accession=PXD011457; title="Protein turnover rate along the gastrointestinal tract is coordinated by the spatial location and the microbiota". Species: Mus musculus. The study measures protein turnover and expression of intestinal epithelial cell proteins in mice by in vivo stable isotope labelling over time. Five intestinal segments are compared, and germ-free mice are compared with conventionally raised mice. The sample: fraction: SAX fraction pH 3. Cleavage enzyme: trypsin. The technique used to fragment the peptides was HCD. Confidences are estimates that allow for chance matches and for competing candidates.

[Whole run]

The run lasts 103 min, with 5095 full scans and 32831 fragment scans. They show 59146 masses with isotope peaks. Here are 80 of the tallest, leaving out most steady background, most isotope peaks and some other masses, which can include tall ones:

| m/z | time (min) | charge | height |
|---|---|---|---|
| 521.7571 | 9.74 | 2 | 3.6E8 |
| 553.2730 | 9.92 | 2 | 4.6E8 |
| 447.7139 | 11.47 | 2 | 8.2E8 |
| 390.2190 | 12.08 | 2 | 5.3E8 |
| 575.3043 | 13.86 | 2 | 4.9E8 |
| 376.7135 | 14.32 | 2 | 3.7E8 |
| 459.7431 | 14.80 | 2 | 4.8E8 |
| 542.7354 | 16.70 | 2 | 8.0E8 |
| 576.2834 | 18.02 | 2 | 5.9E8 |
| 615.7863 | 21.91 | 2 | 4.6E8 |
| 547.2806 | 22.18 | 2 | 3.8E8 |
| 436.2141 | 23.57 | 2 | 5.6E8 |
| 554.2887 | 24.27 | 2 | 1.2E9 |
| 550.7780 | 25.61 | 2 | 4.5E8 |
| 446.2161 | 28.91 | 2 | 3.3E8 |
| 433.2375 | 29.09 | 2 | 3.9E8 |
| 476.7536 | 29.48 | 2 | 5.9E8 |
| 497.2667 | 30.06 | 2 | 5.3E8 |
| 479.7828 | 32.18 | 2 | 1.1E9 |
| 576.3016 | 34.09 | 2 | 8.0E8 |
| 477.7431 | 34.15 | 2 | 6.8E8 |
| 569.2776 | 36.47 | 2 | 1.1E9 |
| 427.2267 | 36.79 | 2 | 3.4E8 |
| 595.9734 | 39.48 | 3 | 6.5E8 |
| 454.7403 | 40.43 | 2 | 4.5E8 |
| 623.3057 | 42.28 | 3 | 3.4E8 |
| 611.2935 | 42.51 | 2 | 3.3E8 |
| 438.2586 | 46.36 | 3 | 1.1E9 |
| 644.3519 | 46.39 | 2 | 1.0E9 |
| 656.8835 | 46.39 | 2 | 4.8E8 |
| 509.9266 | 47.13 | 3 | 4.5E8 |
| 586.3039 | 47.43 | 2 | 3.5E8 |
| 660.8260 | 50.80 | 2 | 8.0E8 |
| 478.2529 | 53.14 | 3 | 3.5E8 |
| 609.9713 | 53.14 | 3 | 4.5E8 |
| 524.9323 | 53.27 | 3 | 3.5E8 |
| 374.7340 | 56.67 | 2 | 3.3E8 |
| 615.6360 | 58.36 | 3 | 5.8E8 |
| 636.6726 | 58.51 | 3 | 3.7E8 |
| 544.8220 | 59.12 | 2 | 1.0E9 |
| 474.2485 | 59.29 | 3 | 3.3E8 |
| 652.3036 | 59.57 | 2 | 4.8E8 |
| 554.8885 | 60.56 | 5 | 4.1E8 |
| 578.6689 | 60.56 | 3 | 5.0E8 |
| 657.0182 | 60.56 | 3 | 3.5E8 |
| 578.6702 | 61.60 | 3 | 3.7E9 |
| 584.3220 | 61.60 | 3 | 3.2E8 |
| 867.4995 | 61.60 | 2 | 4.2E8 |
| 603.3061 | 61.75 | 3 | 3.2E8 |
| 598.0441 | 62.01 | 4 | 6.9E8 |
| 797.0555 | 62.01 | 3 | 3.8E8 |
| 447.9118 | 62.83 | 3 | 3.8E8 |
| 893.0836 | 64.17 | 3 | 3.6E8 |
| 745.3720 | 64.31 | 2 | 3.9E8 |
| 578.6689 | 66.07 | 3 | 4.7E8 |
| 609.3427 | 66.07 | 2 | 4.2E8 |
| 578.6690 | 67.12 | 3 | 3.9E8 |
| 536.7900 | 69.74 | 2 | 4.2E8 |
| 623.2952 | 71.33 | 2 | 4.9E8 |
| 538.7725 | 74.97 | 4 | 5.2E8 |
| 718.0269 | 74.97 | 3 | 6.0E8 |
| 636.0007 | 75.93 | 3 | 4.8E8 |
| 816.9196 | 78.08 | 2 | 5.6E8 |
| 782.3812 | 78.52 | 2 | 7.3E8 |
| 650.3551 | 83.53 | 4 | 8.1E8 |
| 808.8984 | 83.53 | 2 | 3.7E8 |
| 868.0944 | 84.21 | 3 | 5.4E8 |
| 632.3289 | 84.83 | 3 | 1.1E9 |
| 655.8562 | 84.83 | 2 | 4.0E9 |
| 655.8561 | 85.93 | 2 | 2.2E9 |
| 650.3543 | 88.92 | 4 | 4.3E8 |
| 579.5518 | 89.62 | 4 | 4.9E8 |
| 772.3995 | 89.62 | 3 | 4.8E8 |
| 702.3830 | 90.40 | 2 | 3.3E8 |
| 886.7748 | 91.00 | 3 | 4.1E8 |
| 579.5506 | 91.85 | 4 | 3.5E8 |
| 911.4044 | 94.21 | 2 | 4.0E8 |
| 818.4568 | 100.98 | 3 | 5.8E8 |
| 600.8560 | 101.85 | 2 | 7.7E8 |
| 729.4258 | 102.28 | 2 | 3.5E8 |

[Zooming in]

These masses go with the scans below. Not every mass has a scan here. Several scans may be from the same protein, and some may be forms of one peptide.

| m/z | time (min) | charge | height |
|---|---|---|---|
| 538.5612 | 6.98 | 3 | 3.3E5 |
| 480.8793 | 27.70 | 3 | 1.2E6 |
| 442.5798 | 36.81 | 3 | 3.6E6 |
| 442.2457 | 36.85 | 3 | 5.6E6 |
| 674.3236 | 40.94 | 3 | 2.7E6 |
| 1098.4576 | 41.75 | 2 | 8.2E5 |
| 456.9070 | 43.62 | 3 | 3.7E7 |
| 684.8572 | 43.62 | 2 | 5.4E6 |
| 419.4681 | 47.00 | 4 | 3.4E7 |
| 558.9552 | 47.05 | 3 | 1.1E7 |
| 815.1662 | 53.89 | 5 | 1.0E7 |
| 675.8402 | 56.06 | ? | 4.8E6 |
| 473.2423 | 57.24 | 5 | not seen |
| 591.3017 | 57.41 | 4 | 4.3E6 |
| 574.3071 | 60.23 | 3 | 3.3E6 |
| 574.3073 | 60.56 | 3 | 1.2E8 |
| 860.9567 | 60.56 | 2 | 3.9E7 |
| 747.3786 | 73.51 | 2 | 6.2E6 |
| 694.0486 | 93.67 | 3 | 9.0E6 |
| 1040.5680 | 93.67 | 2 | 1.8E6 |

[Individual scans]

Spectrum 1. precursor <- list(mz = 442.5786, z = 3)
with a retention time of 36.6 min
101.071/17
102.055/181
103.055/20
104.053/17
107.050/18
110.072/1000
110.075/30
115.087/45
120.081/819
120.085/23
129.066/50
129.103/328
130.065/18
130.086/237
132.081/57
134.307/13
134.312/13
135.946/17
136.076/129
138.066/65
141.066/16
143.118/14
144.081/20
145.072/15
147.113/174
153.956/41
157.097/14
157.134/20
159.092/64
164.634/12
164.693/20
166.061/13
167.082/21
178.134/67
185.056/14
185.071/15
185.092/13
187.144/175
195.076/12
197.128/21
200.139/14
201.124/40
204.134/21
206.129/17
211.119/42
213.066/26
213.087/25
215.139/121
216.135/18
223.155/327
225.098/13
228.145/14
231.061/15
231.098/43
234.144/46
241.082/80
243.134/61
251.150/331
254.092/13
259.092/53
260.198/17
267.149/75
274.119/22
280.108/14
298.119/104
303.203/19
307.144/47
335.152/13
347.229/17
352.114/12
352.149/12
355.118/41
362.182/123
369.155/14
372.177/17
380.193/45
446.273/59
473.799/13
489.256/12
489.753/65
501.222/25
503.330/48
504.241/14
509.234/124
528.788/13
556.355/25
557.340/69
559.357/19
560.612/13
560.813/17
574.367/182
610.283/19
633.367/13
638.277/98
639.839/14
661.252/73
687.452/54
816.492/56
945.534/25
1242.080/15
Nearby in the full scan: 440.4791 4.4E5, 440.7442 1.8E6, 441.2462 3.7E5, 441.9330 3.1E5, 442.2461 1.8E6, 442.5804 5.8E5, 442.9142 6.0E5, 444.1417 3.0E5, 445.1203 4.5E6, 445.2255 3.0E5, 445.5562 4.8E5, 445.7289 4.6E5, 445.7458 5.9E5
Rank 1: HLEEEIARLSK at M+1
P(correct): 0.99
Next best: none found
From: Mitofusin-1 (Mfn1, Q811U4)
Annotated peaks: y1 = 147.113 | y2 = 234.144 | y3 = 347.229 | y4 = 503.330 | y5 = 574.367 | y6 = 687.452 | y7 = 816.492 | y8 = 945.534 | b2 = 251.150 | b3 = 380.193 | b4 = 509.234 | b5 = 638.277 | b8^2+ = 489.753 | y1-18 = 129.103 | y1-17 = 130.086 | y2-18 = 216.135 | y5-18 = 556.355 | y5-17 = 557.340 | y9-18^2+ = 528.788 | b3-18 = 362.182 | a2 = 223.155 | a5 = 610.283 | LS internal = 201.124 | LE-28 internal = 215.139 | AR internal = 228.145 | EE-28 internal = 231.098 | EE-18 internal = 241.082 | LE internal = 243.134 | EE internal = 259.092 | LEE internal = 372.177 | LEEE internal = 501.222 | immonium E = 102.055 | immonium H = 110.072

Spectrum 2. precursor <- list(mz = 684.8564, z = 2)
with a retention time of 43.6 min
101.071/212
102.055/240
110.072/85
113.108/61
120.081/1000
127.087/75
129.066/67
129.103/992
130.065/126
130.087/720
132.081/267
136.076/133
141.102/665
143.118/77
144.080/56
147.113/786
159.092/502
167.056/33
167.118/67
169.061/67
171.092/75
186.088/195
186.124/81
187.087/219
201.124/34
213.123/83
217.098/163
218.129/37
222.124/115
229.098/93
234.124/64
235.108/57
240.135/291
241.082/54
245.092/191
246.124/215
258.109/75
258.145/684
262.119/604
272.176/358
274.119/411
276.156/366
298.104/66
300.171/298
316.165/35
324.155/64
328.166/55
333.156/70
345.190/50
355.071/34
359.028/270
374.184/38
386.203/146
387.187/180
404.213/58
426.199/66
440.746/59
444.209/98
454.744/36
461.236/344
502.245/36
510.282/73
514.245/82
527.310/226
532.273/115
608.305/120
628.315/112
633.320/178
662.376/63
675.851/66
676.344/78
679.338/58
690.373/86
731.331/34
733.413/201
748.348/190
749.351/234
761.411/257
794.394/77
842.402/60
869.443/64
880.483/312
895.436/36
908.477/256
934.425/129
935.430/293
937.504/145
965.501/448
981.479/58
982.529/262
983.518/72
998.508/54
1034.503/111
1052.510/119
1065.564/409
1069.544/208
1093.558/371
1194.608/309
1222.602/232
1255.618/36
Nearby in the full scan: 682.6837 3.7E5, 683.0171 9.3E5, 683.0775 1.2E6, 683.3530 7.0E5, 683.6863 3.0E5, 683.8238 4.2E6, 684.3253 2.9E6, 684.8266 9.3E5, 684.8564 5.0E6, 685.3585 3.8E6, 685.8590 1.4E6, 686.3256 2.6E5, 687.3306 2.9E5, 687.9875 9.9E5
Rank 1: LWARYAFGQEK
P(correct): 0.99
Next best: none found
From: NADH dehydrogenase [ubiquinone] 1 alpha subcomplex subunit 2 (Ndufa2, Q9CQ75)
Annotated peaks: y1 = 147.113 | y2 = 276.156 | y3 = 404.213 | y4 = 461.236 | y5 = 608.305 | y6 = 679.338 | y7 = 842.402 | y8 = 998.508 | y9 = 1069.544 | y10 = 1255.618 | y10^2+ = 628.315 | b2 = 300.171 | b4 = 527.310 | b5 = 690.373 | b6 = 761.411 | b7 = 908.477 | b7^2+ = 454.744 | b8 = 965.501 | b9 = 1093.558 | b10 = 1222.602 | y1-18 = 129.103 | y1-17 = 130.087 | y2-18 = 258.145 | y3-18 = 386.203 | y3-17 = 387.187 | y4-17 = 444.209 | y8-17 = 981.479 | y9-17 = 1052.510 | b4-17 = 510.282 | a2 = 272.176 | a5 = 662.376 | a6 = 733.413 | a7 = 880.483 | a8 = 937.504 | a9 = 1065.564 | a10 = 1194.608 | p-18^2+ = 675.851 | p-17^2+ = 676.344 | GQ internal = 186.088 | YA internal = 235.108 | QE internal = 258.109 | FGQ internal = 333.156 | immonium Q = 101.071 | immonium E = 102.055 | immonium F = 120.081 | immonium Y = 136.076 | immonium W = 159.092

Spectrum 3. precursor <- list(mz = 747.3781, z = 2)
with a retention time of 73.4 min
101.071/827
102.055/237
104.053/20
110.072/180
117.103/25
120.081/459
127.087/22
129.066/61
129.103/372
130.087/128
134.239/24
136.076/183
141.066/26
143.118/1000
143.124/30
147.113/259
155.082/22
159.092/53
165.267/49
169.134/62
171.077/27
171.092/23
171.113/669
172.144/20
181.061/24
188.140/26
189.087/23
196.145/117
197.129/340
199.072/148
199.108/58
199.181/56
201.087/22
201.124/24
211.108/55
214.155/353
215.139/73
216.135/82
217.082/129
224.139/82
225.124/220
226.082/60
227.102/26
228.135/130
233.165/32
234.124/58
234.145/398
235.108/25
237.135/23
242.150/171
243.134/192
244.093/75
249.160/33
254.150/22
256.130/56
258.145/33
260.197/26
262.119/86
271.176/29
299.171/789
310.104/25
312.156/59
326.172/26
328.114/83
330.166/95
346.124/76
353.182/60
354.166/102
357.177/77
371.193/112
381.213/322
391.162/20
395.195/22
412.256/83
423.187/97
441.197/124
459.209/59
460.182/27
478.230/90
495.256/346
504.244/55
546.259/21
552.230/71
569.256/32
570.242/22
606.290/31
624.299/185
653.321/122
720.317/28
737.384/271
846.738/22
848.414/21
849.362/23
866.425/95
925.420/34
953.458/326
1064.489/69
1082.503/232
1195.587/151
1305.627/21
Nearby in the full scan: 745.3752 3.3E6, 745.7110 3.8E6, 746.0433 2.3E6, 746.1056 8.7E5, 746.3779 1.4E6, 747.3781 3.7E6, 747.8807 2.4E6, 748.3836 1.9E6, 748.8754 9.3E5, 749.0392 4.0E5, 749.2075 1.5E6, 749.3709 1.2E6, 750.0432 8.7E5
Rank 1: AVQLESELENFSK
P(correct): 0.99
Next best: none found
From: Mitofusin-1 (Mfn1, Q811U4)
Annotated peaks: y1 = 147.113 | y2 = 234.145 | y3 = 381.213 | y4 = 495.256 | y5 = 624.299 | y6 = 737.384 | y7 = 866.425 | y8 = 953.458 | y9 = 1082.503 | y10 = 1195.587 | b2 = 171.113 | b3 = 299.171 | b4 = 412.256 | y1-18 = 129.103 | y1-17 = 130.087 | y2-18 = 216.135 | y4-17 = 478.230 | y5-18 = 606.290 | y7-18 = 848.414 | y9-18 = 1064.489 | y11-18 = 1305.627 | y11-18^2+ = 653.321 | a2 = 143.118 | a3 = 271.176 | ES-28 internal = 189.087 | ES-18 internal = 199.072 | QL-28 internal = 214.155 | LE-28 internal = 215.139 | ES internal = 217.082 | LE-18 internal = 225.124 | EN-18 internal = 226.082 | VQ internal = 228.135 | NF-28 internal = 234.124 | FS internal = 235.108 | QL internal = 242.150 | LE internal = 243.134 | EN internal = 244.093 | NF internal = 262.119 | LES-18 internal = 312.156 | ESE-18 internal = 328.114 | LES internal = 330.166 | ESE internal = 346.124 | QLE-18 internal = 353.182 | LEN internal = 357.177 | QLE internal = 371.193 | ENF internal = 391.162 | LESE internal = 459.209 | LENF internal = 504.244 | immonium Q = 101.071 | immonium E = 102.055 | immonium F = 120.081

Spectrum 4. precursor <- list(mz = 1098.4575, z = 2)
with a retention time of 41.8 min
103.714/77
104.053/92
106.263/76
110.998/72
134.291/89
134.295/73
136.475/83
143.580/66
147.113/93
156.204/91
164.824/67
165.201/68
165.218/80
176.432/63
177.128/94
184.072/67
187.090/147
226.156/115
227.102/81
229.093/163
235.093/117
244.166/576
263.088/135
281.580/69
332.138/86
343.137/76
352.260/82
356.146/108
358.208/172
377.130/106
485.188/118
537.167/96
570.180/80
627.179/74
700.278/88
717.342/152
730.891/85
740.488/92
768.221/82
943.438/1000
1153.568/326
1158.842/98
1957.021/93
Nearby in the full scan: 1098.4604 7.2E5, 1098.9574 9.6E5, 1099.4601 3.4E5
Rank 1: MMNNNYDC(+57.02)PLPEEETNPK
P(correct): 0.90
Next best: none found
From: Plakophilin-1 (Pkp1, P97350)
Annotated peaks: y1 = 147.113 | y2 = 244.166 | y3 = 358.208 | y6 = 717.342 | y8 = 943.438 | y10 = 1153.568 | b2 = 263.088 | b3 = 377.130 | y2-18 = 226.156 | a2 = 235.093 | PE internal = 227.102 | NN internal = 229.093 | NNN internal = 343.137 | PEE internal = 356.146 | PEEE internal = 485.188 | PEEETN internal = 700.278 | immonium M = 104.053

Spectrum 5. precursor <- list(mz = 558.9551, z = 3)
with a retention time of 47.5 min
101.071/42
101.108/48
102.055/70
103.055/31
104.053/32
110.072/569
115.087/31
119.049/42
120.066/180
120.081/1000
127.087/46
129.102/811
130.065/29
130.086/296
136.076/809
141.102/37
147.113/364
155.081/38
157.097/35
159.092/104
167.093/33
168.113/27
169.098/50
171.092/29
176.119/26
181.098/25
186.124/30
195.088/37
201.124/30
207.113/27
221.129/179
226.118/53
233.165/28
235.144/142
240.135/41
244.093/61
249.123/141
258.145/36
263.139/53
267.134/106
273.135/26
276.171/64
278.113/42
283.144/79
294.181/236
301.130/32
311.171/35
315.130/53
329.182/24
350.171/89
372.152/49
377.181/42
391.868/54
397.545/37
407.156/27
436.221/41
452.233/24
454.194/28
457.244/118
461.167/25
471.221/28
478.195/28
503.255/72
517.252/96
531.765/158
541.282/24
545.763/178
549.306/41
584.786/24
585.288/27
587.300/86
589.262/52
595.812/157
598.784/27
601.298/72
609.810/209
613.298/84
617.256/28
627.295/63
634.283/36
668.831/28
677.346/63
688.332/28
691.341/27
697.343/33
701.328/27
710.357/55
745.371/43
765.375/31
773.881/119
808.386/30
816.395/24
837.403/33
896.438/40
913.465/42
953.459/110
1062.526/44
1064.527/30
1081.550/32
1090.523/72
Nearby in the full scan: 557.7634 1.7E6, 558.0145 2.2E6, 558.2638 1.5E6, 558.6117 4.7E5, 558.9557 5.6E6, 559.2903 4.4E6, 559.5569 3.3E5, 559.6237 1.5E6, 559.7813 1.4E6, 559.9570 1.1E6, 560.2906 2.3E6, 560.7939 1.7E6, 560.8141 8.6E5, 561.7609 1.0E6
Rank 1: KGPQGVRDWGHYFK
P(correct): 0.99
Next best: none found
From: Keratin, type I cytoskeletal 18 (Krt18, P05784) (or a close relative)
Annotated peaks: y1 = 147.113 | y2 = 294.181 | y3 = 457.244 | y6 = 837.403 | y12^2+ = 745.371 | y13^2+ = 773.881 | b2 = 186.124 | b10 = 1081.550 | b10^2+ = 541.282 | b11^2+ = 609.810 | b12^2+ = 691.341 | y1-18 = 129.102 | y1-17 = 130.086 | y2-18 = 276.171 | y8-18 = 1090.523 | y8-18^2+ = 545.763 | y11-17^2+ = 688.332 | y13-17^2+ = 765.375 | b2-18 = 168.113 | b2-17 = 169.098 | b5-17^2+ = 226.118 | b10-17 = 1064.527 | b11-17^2+ = 601.298 | a1 = 101.108 | GP-28 internal = 127.087 | GP internal = 155.081 | GV internal = 157.097 | GH-28 internal = 167.093 | GH internal = 195.088 | HY-28 internal = 273.135 | HY internal = 301.130 | immonium Q = 101.071 | immonium H = 110.072 | immonium F = 120.081 | immonium Y = 136.076 | immonium W = 159.092

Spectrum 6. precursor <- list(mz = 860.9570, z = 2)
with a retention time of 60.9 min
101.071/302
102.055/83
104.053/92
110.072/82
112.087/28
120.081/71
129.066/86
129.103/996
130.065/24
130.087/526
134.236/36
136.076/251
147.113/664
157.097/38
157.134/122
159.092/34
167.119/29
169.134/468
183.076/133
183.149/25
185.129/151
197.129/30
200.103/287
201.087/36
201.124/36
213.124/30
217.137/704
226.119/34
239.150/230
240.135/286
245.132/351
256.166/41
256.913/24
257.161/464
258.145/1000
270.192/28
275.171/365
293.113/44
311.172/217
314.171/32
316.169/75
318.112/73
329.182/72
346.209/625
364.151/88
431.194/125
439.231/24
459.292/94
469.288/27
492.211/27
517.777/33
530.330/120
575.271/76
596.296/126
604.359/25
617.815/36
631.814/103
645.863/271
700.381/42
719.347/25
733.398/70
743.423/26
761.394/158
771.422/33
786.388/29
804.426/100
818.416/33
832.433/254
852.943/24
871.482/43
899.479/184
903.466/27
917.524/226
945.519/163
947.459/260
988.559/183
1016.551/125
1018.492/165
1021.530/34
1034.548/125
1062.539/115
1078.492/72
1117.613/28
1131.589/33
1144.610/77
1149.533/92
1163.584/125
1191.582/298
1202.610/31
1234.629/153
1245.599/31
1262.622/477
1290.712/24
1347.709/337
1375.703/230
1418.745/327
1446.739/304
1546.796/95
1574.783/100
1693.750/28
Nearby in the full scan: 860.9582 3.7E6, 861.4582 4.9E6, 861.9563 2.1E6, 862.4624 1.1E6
Rank 1: IMADIRAQYEALAQK
P(correct): 0.99
Next best: none found
From: Keratin, type I cytoskeletal 18 (Krt18, P05784) (or a close relative)
Annotated peaks: y1 = 147.113 | y2 = 275.171 | y3 = 346.209 | y4 = 459.292 | y5 = 530.330 | y9 = 1021.530 | y11 = 1290.712 | y11^2+ = 645.863 | b2 = 245.132 | b3 = 316.169 | b4 = 431.194 | b6 = 700.381 | b7 = 771.422 | b8 = 899.479 | b9 = 1062.539 | b10 = 1191.582 | b10^2+ = 596.296 | b11 = 1262.622 | b11^2+ = 631.814 | b12 = 1375.703 | b13 = 1446.739 | y1-18 = 129.103 | y1-17 = 130.087 | y2-18 = 257.161 | y2-17 = 258.145 | y3-17 = 329.182 | b11-17 = 1245.599 | a2 = 217.137 | a7 = 743.423 | a8 = 871.482 | a9 = 1034.548 | a10 = 1163.584 | a11 = 1234.629 | a12 = 1347.709 | a13 = 1418.745 | AL-28 internal = 157.134 | EA-18 internal = 183.076 | AL internal = 185.129 | AQ internal = 200.103 | EA internal = 201.087 | ALA internal = 256.166 | IR internal = 270.192 | YE internal = 293.113 | EAL internal = 314.171 | MAD internal = 318.112 | YEA internal = 364.151 | IRAQ internal = 469.288 | AQYE internal = 492.211 | immonium Q = 101.071 | immonium E = 102.055 | immonium M = 104.053 | immonium R-17 = 112.087 | immonium Y = 136.076

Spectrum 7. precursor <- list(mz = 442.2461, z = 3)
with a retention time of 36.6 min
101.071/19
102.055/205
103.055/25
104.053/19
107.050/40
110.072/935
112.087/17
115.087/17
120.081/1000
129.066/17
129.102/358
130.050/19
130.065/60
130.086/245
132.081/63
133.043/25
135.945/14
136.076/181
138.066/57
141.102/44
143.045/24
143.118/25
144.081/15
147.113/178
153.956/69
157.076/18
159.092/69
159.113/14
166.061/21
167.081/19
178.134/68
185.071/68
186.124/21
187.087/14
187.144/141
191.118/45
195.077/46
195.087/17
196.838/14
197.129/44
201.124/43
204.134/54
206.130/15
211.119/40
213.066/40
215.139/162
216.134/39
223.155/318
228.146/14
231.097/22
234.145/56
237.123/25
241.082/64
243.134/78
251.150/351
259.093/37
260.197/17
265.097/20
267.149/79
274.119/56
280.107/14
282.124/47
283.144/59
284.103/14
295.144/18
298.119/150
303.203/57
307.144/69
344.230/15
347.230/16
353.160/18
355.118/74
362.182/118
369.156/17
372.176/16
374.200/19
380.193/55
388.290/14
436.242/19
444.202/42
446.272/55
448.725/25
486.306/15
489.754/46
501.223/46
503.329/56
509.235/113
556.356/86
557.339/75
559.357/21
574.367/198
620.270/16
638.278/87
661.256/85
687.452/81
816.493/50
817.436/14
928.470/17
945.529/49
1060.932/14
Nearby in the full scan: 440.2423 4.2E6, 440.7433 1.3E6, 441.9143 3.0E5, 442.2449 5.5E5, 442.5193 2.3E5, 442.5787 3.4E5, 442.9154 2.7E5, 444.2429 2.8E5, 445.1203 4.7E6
Rank 1: HLEEEIARLSK
P(correct): 0.99
Next best: none found
From: Mitofusin-1 (Mfn1, Q811U4)
Annotated peaks: y1 = 147.113 | y2 = 234.145 | y3 = 347.230 | y4 = 503.329 | y5 = 574.367 | y6 = 687.452 | y6^2+ = 344.230 | y7 = 816.493 | y8 = 945.529 | b2 = 251.150 | b3 = 380.193 | b4 = 509.235 | b5 = 638.278 | b8^2+ = 489.754 | y1-18 = 129.102 | y1-17 = 130.086 | y2-18 = 216.134 | y4-17 = 486.306 | y5-18 = 556.356 | y5-17 = 557.339 | b3-18 = 362.182 | b5-18 = 620.270 | a2 = 223.155 | p-18^3+ = 436.242 | LS internal = 201.124 | LE-28 internal = 215.139 | AR internal = 228.146 | EE-28 internal = 231.097 | EE-18 internal = 241.082 | LE internal = 243.134 | EE internal = 259.093 | LEE internal = 372.176 | LEEE internal = 501.223 | immonium E = 102.055 | immonium H = 110.072 | immonium R-17 = 112.087

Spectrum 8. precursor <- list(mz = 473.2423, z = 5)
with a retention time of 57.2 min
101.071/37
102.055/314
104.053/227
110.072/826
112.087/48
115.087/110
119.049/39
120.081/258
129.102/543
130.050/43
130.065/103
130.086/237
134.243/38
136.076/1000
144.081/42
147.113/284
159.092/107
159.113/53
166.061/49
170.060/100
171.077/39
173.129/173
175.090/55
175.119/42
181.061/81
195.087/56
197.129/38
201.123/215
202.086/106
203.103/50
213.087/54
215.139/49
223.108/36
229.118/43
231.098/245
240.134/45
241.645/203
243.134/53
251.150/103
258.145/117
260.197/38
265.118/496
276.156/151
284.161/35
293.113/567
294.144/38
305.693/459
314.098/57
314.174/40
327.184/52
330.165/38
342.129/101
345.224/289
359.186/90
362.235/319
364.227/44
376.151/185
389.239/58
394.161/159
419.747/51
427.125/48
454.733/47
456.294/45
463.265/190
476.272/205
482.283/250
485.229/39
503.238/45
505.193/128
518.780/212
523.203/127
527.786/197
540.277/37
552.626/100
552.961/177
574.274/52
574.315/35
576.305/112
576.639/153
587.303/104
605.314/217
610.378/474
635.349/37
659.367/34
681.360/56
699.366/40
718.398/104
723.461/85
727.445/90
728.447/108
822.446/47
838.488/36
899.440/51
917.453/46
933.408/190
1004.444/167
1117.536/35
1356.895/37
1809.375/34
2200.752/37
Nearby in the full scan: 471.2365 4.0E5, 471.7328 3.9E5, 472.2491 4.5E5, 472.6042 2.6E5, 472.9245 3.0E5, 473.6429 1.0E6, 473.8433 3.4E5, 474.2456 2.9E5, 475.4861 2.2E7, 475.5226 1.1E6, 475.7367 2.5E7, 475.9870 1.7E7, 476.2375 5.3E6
Rank 1: YETELAMRQSVESDIHGLRK
P(correct): 0.98
Next best: none found
From: Keratin, type I cytoskeletal 18 (Krt18, P05784) (or a close relative)
Annotated peaks: y1 = 147.113 | y5 = 610.378 | y5^2+ = 305.693 | y6 = 723.461 | y6^2+ = 362.235 | y7 = 838.488 | y7^2+ = 419.747 | y8^2+ = 463.265 | y9^2+ = 527.786 | y14^3+ = 552.626 | y15^3+ = 576.305 | b2 = 293.113 | b3 = 394.161 | b4 = 523.203 | y1-18 = 129.102 | y1-17 = 130.086 | y4-17 = 456.294 | y9-18^2+ = 518.780 | b3-18 = 376.151 | b4-18 = 505.193 | a2 = 265.118 | HG internal = 195.087 | VE-28 internal = 201.123 | ET-28 internal = 203.103 | ET-18 internal = 213.087 | EL-28 internal = 215.139 | VE internal = 229.118 | ET internal = 231.098 | EL internal = 243.134 | IH internal = 251.150 | ELA internal = 314.174 | AMR internal = 359.186 | MRQS internal = 503.238 | immonium Q = 101.071 | immonium E = 102.055 | immonium M = 104.053 | immonium H = 110.072 | immonium R-17 = 112.087 | immonium Y = 136.076 | y14^3+ M+1 = 552.961 | y15^3+ M+1 = 576.639

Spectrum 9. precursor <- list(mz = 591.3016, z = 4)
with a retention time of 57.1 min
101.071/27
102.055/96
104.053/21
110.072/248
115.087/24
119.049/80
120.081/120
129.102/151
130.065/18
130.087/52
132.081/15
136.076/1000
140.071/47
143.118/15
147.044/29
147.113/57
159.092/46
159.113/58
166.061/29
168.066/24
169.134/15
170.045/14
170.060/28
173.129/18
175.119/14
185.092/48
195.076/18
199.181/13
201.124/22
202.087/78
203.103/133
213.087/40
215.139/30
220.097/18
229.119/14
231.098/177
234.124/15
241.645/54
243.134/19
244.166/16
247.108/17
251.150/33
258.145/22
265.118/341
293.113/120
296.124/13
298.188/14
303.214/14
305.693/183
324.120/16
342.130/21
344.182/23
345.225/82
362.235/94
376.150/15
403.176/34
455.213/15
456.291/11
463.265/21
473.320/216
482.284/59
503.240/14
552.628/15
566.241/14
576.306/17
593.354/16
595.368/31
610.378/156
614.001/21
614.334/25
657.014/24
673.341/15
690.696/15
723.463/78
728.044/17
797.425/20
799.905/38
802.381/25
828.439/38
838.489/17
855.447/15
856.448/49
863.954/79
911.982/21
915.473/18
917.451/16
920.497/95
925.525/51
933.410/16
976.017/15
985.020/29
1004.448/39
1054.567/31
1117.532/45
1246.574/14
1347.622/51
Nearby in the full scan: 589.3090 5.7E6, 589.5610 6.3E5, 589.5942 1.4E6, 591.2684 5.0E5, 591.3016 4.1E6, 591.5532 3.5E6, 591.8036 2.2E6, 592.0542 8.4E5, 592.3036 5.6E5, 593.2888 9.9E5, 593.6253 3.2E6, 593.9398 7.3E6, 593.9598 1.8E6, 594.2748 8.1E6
Same neutral mass as scan 8, in a different charge state and at about the same time. The peaks in common include that scan's y5, y5^2+, y6, y6^2+, y7, y8^2+, y14^3+ and y15^3+.
Rank 1: YETELAMRQSVESDIHGLRK
P(correct): 0.99
Next best: none found
From: Keratin, type I cytoskeletal 18 (Krt18, P05784) (or a close relative)
Annotated peaks: y1 = 147.113 | y2 = 303.214 | y4 = 473.320 | y5 = 610.378 | y5^2+ = 305.693 | y6 = 723.463 | y6^2+ = 362.235 | y7 = 838.489 | y8 = 925.525 | y8^2+ = 463.265 | y9 = 1054.567 | y14^2+ = 828.439 | y14^3+ = 552.628 | y15^2+ = 863.954 | y15^3+ = 576.306 | y16^2+ = 920.497 | y16^3+ = 614.001 | y17^2+ = 985.020 | y17^3+ = 657.014 | y18^3+ = 690.696 | b2 = 293.113 | y1-18 = 129.102 | y1-17 = 130.087 | y4-17 = 456.291 | y5-17 = 593.354 | y15-17^2+ = 855.447 | y16-17^2+ = 911.982 | y17-18^2+ = 976.017 | b3-18 = 376.150 | a2 = 265.118 | VE-28 internal = 201.124 | ET-28 internal = 203.103 | ET-18 internal = 213.087 | EL-28 internal = 215.139 | VE internal = 229.119 | ET internal = 231.098 | EL internal = 243.134 | IH internal = 251.150 | TEL internal = 344.182 | MRQS internal = 503.240 | immonium Q = 101.071 | immonium E = 102.055 | immonium M = 104.053 | immonium H = 110.072 | immonium Y = 136.076 | y16^3+ M+1 = 614.334

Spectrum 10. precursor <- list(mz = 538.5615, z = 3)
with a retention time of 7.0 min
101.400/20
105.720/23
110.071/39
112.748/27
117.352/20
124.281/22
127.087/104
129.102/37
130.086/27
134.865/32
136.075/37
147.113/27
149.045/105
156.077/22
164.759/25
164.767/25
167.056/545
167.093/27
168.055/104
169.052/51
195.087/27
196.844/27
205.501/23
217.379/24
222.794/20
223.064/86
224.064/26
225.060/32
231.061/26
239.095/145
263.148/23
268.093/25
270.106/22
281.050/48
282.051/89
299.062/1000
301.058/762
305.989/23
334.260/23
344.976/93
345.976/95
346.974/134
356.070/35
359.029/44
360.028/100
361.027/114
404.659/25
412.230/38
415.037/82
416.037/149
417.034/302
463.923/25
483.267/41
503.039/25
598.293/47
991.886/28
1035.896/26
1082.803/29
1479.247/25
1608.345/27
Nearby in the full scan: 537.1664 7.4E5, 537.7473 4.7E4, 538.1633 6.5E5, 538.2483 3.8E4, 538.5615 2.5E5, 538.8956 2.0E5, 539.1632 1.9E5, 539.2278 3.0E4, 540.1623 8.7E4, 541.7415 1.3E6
Rank 1: GPDQTTDDADDAAGHK
P(correct): 0.90
Next best: none found
From: Regulatory-associated protein of mTOR (Rptor, Q8K4Q0)
Annotated peaks: y1 = 147.113 | y4 = 412.230 | y5 = 483.267 | y6 = 598.293 | b3 = 270.106 | y1-18 = 129.102 | y1-17 = 130.086 | a2 = 127.087 | immonium H = 110.071

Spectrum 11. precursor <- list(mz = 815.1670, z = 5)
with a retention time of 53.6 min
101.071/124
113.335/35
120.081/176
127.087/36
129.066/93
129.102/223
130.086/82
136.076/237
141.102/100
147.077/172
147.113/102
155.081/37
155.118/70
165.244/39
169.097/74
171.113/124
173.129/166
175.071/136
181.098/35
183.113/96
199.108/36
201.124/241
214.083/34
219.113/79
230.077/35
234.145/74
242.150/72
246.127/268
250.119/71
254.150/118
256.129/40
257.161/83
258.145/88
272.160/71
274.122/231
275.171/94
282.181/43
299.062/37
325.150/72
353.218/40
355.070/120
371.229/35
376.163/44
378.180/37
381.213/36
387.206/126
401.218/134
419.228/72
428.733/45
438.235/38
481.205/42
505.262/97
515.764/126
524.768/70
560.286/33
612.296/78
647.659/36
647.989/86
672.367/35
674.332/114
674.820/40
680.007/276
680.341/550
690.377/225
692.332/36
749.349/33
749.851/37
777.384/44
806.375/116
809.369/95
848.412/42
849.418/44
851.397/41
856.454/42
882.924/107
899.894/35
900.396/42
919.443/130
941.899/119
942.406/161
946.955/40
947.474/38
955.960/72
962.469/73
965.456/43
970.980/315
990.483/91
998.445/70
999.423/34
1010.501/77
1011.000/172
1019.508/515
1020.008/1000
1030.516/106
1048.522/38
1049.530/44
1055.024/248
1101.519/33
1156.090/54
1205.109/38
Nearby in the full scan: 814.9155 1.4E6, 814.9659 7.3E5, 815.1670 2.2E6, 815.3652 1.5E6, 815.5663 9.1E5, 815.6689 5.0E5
Rank 1: SSQSSTLSHSNRGSMYDGLADNYNNYGTTSRSSYFSK at M+2
P(correct): 0.85
Next best: other - 0.15
From: Plakophilin-1 (Pkp1, P97350)
Annotated peaks: y1 = 147.113 | y2 = 234.145 | y3 = 381.213 | y12^2+ = 692.332 | y13^2+ = 749.349 | y14^2+ = 806.375 | b2 = 175.071 | b18^2+ = 941.899 | b19^2+ = 998.445 | y1-18 = 129.102 | y1-17 = 130.086 | a2 = 147.077 | immonium Q = 101.071 | immonium F = 120.081 | immonium Y = 136.076 | y13^2+ M+1 = 749.851 | b18^2+ M+1 = 942.406

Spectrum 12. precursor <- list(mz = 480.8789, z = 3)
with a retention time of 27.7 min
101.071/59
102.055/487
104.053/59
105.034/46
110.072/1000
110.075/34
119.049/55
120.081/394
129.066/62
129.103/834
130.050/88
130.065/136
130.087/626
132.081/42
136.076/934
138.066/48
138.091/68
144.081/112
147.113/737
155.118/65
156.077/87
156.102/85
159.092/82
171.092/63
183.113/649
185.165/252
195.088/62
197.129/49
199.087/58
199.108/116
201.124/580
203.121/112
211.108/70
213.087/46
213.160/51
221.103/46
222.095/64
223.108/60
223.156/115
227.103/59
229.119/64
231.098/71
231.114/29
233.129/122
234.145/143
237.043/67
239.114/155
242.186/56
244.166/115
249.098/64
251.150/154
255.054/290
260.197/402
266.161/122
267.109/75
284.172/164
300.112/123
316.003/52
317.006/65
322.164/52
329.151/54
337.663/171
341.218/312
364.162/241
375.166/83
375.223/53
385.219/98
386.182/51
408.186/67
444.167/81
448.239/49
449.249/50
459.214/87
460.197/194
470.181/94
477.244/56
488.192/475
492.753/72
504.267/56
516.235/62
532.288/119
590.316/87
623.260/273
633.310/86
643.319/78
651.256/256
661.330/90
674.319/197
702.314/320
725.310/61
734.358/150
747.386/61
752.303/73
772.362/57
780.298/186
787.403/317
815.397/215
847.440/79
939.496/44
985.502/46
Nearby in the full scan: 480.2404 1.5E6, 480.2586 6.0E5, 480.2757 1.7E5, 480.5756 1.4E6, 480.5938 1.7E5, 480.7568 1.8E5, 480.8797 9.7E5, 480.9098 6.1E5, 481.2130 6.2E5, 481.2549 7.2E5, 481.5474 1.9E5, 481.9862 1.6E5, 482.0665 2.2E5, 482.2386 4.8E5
Rank 1: C(+39.99)RTSYEEFTHK
P(correct): 0.75
Next best: other - 0.25
From: Pre-mRNA-processing-splicing factor 8 (Prpf8, Q99PV0), if the peptide is right
Annotated peaks: y1 = 147.113 | y2 = 284.172 | y3 = 385.219 | y4 = 532.288 | y5 = 661.330 | b2 = 300.112 | b4 = 488.192 | b5 = 651.256 | b6 = 780.298 | y1-18 = 129.103 | y1-17 = 130.087 | y2-18 = 266.161 | y5-18 = 643.319 | y5-18^2+ = 322.164 | y6-18 = 772.362 | b4-18 = 470.181 | a4 = 460.197 | a5 = 623.260 | a6 = 752.303 | FTH internal = 386.182 | immonium E = 102.055 | immonium H = 110.072 | immonium F = 120.081 | immonium Y = 136.076

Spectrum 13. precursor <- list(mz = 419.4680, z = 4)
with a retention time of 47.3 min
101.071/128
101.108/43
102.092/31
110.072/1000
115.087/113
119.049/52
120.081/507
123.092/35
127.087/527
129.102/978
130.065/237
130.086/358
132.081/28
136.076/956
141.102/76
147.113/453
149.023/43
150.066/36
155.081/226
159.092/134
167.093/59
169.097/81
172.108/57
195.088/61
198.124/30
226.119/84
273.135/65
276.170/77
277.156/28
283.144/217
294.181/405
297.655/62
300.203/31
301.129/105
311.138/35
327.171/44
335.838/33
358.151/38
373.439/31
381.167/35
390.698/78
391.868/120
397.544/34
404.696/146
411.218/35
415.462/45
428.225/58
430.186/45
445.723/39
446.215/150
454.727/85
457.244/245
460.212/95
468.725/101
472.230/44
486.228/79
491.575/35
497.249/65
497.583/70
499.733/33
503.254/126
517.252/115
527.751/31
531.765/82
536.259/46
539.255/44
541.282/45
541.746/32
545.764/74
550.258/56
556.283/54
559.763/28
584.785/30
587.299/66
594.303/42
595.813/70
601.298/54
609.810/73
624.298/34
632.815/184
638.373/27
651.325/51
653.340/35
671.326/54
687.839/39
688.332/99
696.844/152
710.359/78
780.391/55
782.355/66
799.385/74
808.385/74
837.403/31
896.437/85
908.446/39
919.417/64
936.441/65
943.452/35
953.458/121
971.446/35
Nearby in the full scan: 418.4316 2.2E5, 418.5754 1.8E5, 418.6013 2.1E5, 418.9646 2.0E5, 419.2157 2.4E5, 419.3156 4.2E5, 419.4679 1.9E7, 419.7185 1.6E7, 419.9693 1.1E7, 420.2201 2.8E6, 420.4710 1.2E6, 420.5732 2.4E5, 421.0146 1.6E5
The same neutral mass as scan 5, at another charge and at about the same time. Shared peaks include scan 5's b10^2+, b11^2+, y1, y2, y3 and y6.
Rank 1: KGPQGVRDWGHYFK
P(correct): 0.99
Next best: none found
From: Keratin, type I cytoskeletal 18 (Krt18, P05784) (or a close relative)
Annotated peaks: y1 = 147.113 | y2 = 294.181 | y3 = 457.244 | y4 = 594.303 | y4^2+ = 297.655 | y5 = 651.325 | y6 = 837.403 | y10^2+ = 632.815 | y11^2+ = 696.844 | y12^3+ = 497.249 | b10^2+ = 541.282 | b11^2+ = 609.810 | y1-18 = 129.102 | y1-17 = 130.086 | y2-18 = 276.170 | y2-17 = 277.156 | y8-18^2+ = 545.764 | y10-17^2+ = 624.298 | y11-18^2+ = 687.839 | y11-17^2+ = 688.332 | b2-17 = 169.097 | b5-17^2+ = 226.119 | b8-17^2+ = 411.218 | b11-17^2+ = 601.298 | a1 = 101.108 | GP-28 internal = 127.087 | GP internal = 155.081 | GH-28 internal = 167.093 | GH internal = 195.088 | HY-28 internal = 273.135 | YF-28 internal = 283.144 | HY internal = 301.129 | YF internal = 311.138 | GHY internal = 358.151 | WGH internal = 381.167 | GVRD internal = 428.225 | PQGVRD internal = 653.340 | immonium Q = 101.071 | immonium H = 110.072 | immonium F = 120.081 | immonium Y = 136.076 | immonium W = 159.092 | y12^3+ M+1 = 497.583

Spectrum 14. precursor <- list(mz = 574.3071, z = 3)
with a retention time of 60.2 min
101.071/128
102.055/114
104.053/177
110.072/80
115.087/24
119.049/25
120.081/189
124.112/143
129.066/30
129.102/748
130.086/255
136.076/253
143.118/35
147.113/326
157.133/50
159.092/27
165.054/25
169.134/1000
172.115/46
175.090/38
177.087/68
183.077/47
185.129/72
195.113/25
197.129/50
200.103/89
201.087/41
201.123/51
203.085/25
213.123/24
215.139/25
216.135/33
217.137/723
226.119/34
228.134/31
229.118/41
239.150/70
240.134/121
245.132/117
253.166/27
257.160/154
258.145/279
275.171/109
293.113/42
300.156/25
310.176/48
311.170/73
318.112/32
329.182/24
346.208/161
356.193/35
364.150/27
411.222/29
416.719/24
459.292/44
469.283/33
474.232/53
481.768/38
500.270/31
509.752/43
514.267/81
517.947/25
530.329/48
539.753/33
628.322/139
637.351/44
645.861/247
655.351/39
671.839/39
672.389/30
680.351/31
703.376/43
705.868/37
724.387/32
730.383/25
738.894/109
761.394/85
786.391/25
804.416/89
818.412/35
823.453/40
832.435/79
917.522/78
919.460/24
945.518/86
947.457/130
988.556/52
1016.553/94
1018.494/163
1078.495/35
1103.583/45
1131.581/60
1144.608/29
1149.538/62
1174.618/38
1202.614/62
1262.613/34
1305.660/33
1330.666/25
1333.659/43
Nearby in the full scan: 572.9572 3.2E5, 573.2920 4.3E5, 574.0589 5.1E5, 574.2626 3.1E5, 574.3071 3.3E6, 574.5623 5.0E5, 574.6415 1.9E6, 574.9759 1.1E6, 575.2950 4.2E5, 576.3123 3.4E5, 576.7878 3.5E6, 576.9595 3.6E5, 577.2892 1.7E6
The same neutral mass as scan 6, at another charge. Recurring here: that scan's b2, b11, y1, y2, y3, y4, y5 and y11^2+.
Rank 1: IMADIRAQYEALAQK
P(correct): 0.99
Next best: none found
From: Keratin, type I cytoskeletal 18 (Krt18, P05784) (or a close relative)
Annotated peaks: y1 = 147.113 | y2 = 275.171 | y3 = 346.208 | y4 = 459.292 | y5 = 530.329 | y11^2+ = 645.861 | y12^2+ = 703.376 | y13^2+ = 738.894 | y14^2+ = 804.416 | b2 = 245.132 | b11 = 1262.613 | y1-18 = 129.102 | y1-17 = 130.086 | y2-18 = 257.160 | y2-17 = 258.145 | y3-17 = 329.182 | y11-17^2+ = 637.351 | y13-17^2+ = 730.383 | a2 = 217.137 | ADI internal = 300.156 | MAD internal = 318.112 | YEA internal = 364.150 | immonium Q = 101.071 | immonium E = 102.055 | immonium M = 104.053 | immonium Y = 136.076

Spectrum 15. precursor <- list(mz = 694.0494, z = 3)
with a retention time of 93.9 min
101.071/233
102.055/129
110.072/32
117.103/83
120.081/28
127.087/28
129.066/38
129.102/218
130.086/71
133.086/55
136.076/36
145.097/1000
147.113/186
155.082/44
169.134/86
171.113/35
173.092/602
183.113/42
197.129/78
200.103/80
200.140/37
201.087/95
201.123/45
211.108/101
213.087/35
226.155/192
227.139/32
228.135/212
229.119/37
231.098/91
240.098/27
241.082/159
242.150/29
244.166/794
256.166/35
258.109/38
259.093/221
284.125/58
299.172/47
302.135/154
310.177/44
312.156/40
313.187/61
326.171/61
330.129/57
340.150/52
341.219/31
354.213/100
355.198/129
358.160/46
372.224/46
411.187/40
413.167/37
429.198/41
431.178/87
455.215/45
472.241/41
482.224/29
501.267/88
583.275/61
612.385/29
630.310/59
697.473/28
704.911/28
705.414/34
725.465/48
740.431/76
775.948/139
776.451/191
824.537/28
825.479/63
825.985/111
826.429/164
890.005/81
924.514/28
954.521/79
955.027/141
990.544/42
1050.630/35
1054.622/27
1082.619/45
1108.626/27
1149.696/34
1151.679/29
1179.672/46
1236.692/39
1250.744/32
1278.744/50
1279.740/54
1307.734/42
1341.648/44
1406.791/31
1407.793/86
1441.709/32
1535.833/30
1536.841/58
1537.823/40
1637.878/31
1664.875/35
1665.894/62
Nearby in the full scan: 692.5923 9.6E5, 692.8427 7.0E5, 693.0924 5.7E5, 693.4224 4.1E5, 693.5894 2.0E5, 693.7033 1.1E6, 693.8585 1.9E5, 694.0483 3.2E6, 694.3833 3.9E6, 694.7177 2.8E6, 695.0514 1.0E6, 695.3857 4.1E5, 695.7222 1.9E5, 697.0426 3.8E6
Rank 1: TAEEVAALIRSLPVEEQPK
P(correct): 0.99
Next best: none found
From: Pre-mRNA-processing-splicing factor 8 (Prpf8, Q99PV0)
Annotated peaks: y1 = 147.113 | y2 = 244.166 | y3 = 372.224 | y4 = 501.267 | y5 = 630.310 | y7 = 826.429 | y12^2+ = 704.911 | y13^2+ = 740.431 | y14^2+ = 775.948 | y15^2+ = 825.479 | y16^2+ = 890.005 | y17^2+ = 954.521 | b2 = 173.092 | b3 = 302.135 | b4 = 431.178 | y1-18 = 129.102 | y1-17 = 130.086 | y2-18 = 226.155 | y2-17 = 227.139 | y3-18 = 354.213 | y3-17 = 355.198 | b2-18 = 155.082 | b3-18 = 284.125 | b4-18 = 413.167 | b6-18 = 583.275 | b12-18 = 1236.692 | a2 = 145.097 | PV-28 internal = 169.134 | VA internal = 171.113 | SL-18 internal = 183.113 | PV internal = 197.129 | AE internal = 201.087 | SL internal = 201.123 | EV-18 internal = 211.108 | EV internal = 229.119 | EE-28 internal = 231.098 | EQ-18 internal = 240.098 | EE-18 internal = 241.082 | VAA internal = 242.150 | AAL internal = 256.166 | EQ internal = 258.109 | EE internal = 259.093 | PVE internal = 326.171 | AEE internal = 330.129 | EEV-18 internal = 340.150 | EEV internal = 358.160 | AEEV internal = 429.198 | PVEE internal = 455.215 | immonium Q = 101.071 | immonium E = 102.055 | y12^2+ M+1 = 705.414 | y14^2+ M+1 = 776.451 | y15^2+ M+1 = 825.985 | y17^2+ M+1 = 955.027

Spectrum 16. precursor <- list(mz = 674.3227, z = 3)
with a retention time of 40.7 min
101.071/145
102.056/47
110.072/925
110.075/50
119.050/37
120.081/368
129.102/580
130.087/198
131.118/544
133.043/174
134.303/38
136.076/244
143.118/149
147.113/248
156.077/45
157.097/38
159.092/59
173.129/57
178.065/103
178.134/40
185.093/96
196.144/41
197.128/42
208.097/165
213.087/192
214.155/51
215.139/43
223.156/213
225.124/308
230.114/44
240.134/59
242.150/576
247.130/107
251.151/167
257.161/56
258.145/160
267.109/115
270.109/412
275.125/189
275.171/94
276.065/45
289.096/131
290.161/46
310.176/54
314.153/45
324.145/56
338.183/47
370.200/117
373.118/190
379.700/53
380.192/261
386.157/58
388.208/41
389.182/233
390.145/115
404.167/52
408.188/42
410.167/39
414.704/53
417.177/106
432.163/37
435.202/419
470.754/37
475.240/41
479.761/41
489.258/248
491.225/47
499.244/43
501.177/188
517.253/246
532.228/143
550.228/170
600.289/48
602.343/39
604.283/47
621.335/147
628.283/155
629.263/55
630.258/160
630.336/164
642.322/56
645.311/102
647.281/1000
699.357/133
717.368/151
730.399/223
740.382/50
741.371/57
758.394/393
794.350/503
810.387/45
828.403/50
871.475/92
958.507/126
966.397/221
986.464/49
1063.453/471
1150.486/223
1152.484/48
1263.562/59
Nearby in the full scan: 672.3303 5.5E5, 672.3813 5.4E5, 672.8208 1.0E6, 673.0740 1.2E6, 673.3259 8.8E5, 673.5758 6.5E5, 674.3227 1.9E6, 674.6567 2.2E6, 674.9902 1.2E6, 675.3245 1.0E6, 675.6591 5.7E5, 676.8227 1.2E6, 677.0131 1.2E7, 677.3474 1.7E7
Rank 1: IQLEHHISPGDFPDC(+57.02)QK
P(correct): 0.99
Next best: none found
From: EH domain-containing protein 2 (Ehd2, Q8BH64)
Annotated peaks: y1 = 147.113 | y2 = 275.171 | y3 = 435.202 | y4 = 550.228 | y5 = 647.281 | y5^2+ = 324.145 | y6 = 794.350 | y8 = 966.397 | y9 = 1063.453 | y9^2+ = 532.228 | y10 = 1150.486 | y11 = 1263.562 | b2 = 242.150 | b5 = 621.335 | b6 = 758.394 | b6^2+ = 379.700 | b7 = 871.475 | b8 = 958.507 | b8^2+ = 479.761 | y1-18 = 129.102 | y1-17 = 130.087 | y2-18 = 257.161 | y2-17 = 258.145 | y5-17 = 630.258 | b2-17 = 225.124 | b6-18 = 740.382 | b6-17 = 741.371 | b8-18^2+ = 470.754 | a2 = 214.155 | a6 = 730.399 | SP-28 internal = 157.097 | SP internal = 185.093 | PD internal = 213.087 | HI-28 internal = 223.156 | HH-28 internal = 247.130 | HI internal = 251.151 | EH internal = 267.109 | PGD internal = 270.109 | HH internal = 275.125 | DC(+57.02) internal = 276.065 | C(+57.02)Q internal = 289.096 | HIS internal = 338.183 | PDC(+57.02) internal = 373.118 | LEH internal = 380.192 | EHH-18 internal = 386.157 | HHI internal = 388.208 | EHH internal = 404.167 | PGDF internal = 417.177 | HHIS internal = 475.240 | PDC(+57.02)Q internal = 501.177 | LEHH internal = 517.253 | immonium Q = 101.071 | immonium E = 102.056 | immonium H = 110.072 | immonium F = 120.081 | immonium C(cam) = 133.043

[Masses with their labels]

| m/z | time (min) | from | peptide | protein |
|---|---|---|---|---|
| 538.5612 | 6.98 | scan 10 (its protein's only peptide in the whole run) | GPDQTTDDADDAAGHK | Rptor (rests on one peptide) |
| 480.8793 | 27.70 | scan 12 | C(+39.99)RTSYEEFTHK (uncertain) | Prpf8, if the peptide is right |
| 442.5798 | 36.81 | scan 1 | HLEEEIARLSK at M+1 | Mfn1 |
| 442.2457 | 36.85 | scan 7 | HLEEEIARLSK | Mfn1 |
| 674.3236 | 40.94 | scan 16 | IQLEHHISPGDFPDC(+57.02)QK | Ehd2 |
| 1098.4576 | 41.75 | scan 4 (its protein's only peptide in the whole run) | MMNNNYDC(+57.02)PLPEEETNPK | Pkp1 (rests on one peptide) |
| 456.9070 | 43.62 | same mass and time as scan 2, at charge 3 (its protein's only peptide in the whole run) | LWARYAFGQEK | Ndufa2 (rests on one peptide) |
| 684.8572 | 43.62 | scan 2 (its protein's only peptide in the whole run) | LWARYAFGQEK | Ndufa2 (rests on one peptide) |
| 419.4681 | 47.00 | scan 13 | KGPQGVRDWGHYFK | Krt18 (or a close relative) |
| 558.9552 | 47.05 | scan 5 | KGPQGVRDWGHYFK | Krt18 (or a close relative) |
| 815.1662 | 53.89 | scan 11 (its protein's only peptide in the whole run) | SSQSSTLSHSNRGSMYDGLADNYNNYGTTSRSSYFSK at M+2 | Pkp1 (rests on one peptide) |
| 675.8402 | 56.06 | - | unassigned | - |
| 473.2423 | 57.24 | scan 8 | YETELAMRQSVESDIHGLRK | Krt18 (or a close relative) |
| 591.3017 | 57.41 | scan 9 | YETELAMRQSVESDIHGLRK | Krt18 (or a close relative) |
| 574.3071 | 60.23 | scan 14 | IMADIRAQYEALAQK | Krt18 (or a close relative) |
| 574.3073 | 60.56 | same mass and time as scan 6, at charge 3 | IMADIRAQYEALAQK | Krt18 (or a close relative) |
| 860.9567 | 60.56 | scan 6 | IMADIRAQYEALAQK | Krt18 (or a close relative) |
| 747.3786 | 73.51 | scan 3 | AVQLESELENFSK | Mfn1 |
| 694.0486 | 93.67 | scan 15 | TAEEVAALIRSLPVEEQPK | Prpf8 |
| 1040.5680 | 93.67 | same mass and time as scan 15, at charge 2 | TAEEVAALIRSLPVEEQPK | Prpf8 |

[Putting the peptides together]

- Scans 1, 3 and 7: 2 peptides of Mitofusin-1 (Mfn1, Q811U4). These scans cover residues 690-700 and 719-731 of its 741 residues.
- Scans 4 and 11: 2 peptides of Plakophilin-1 (Pkp1, P97350). These scans cover residues 56-92 and 501-518 of its 728 residues.
- Scans 5, 6, 8, 9, 13 and 14: 3 peptides of Keratin, type I cytoskeletal 18 (Krt18, P05784). These scans cover residues 111-124, 161-180 and 241-255 of its 423 residues.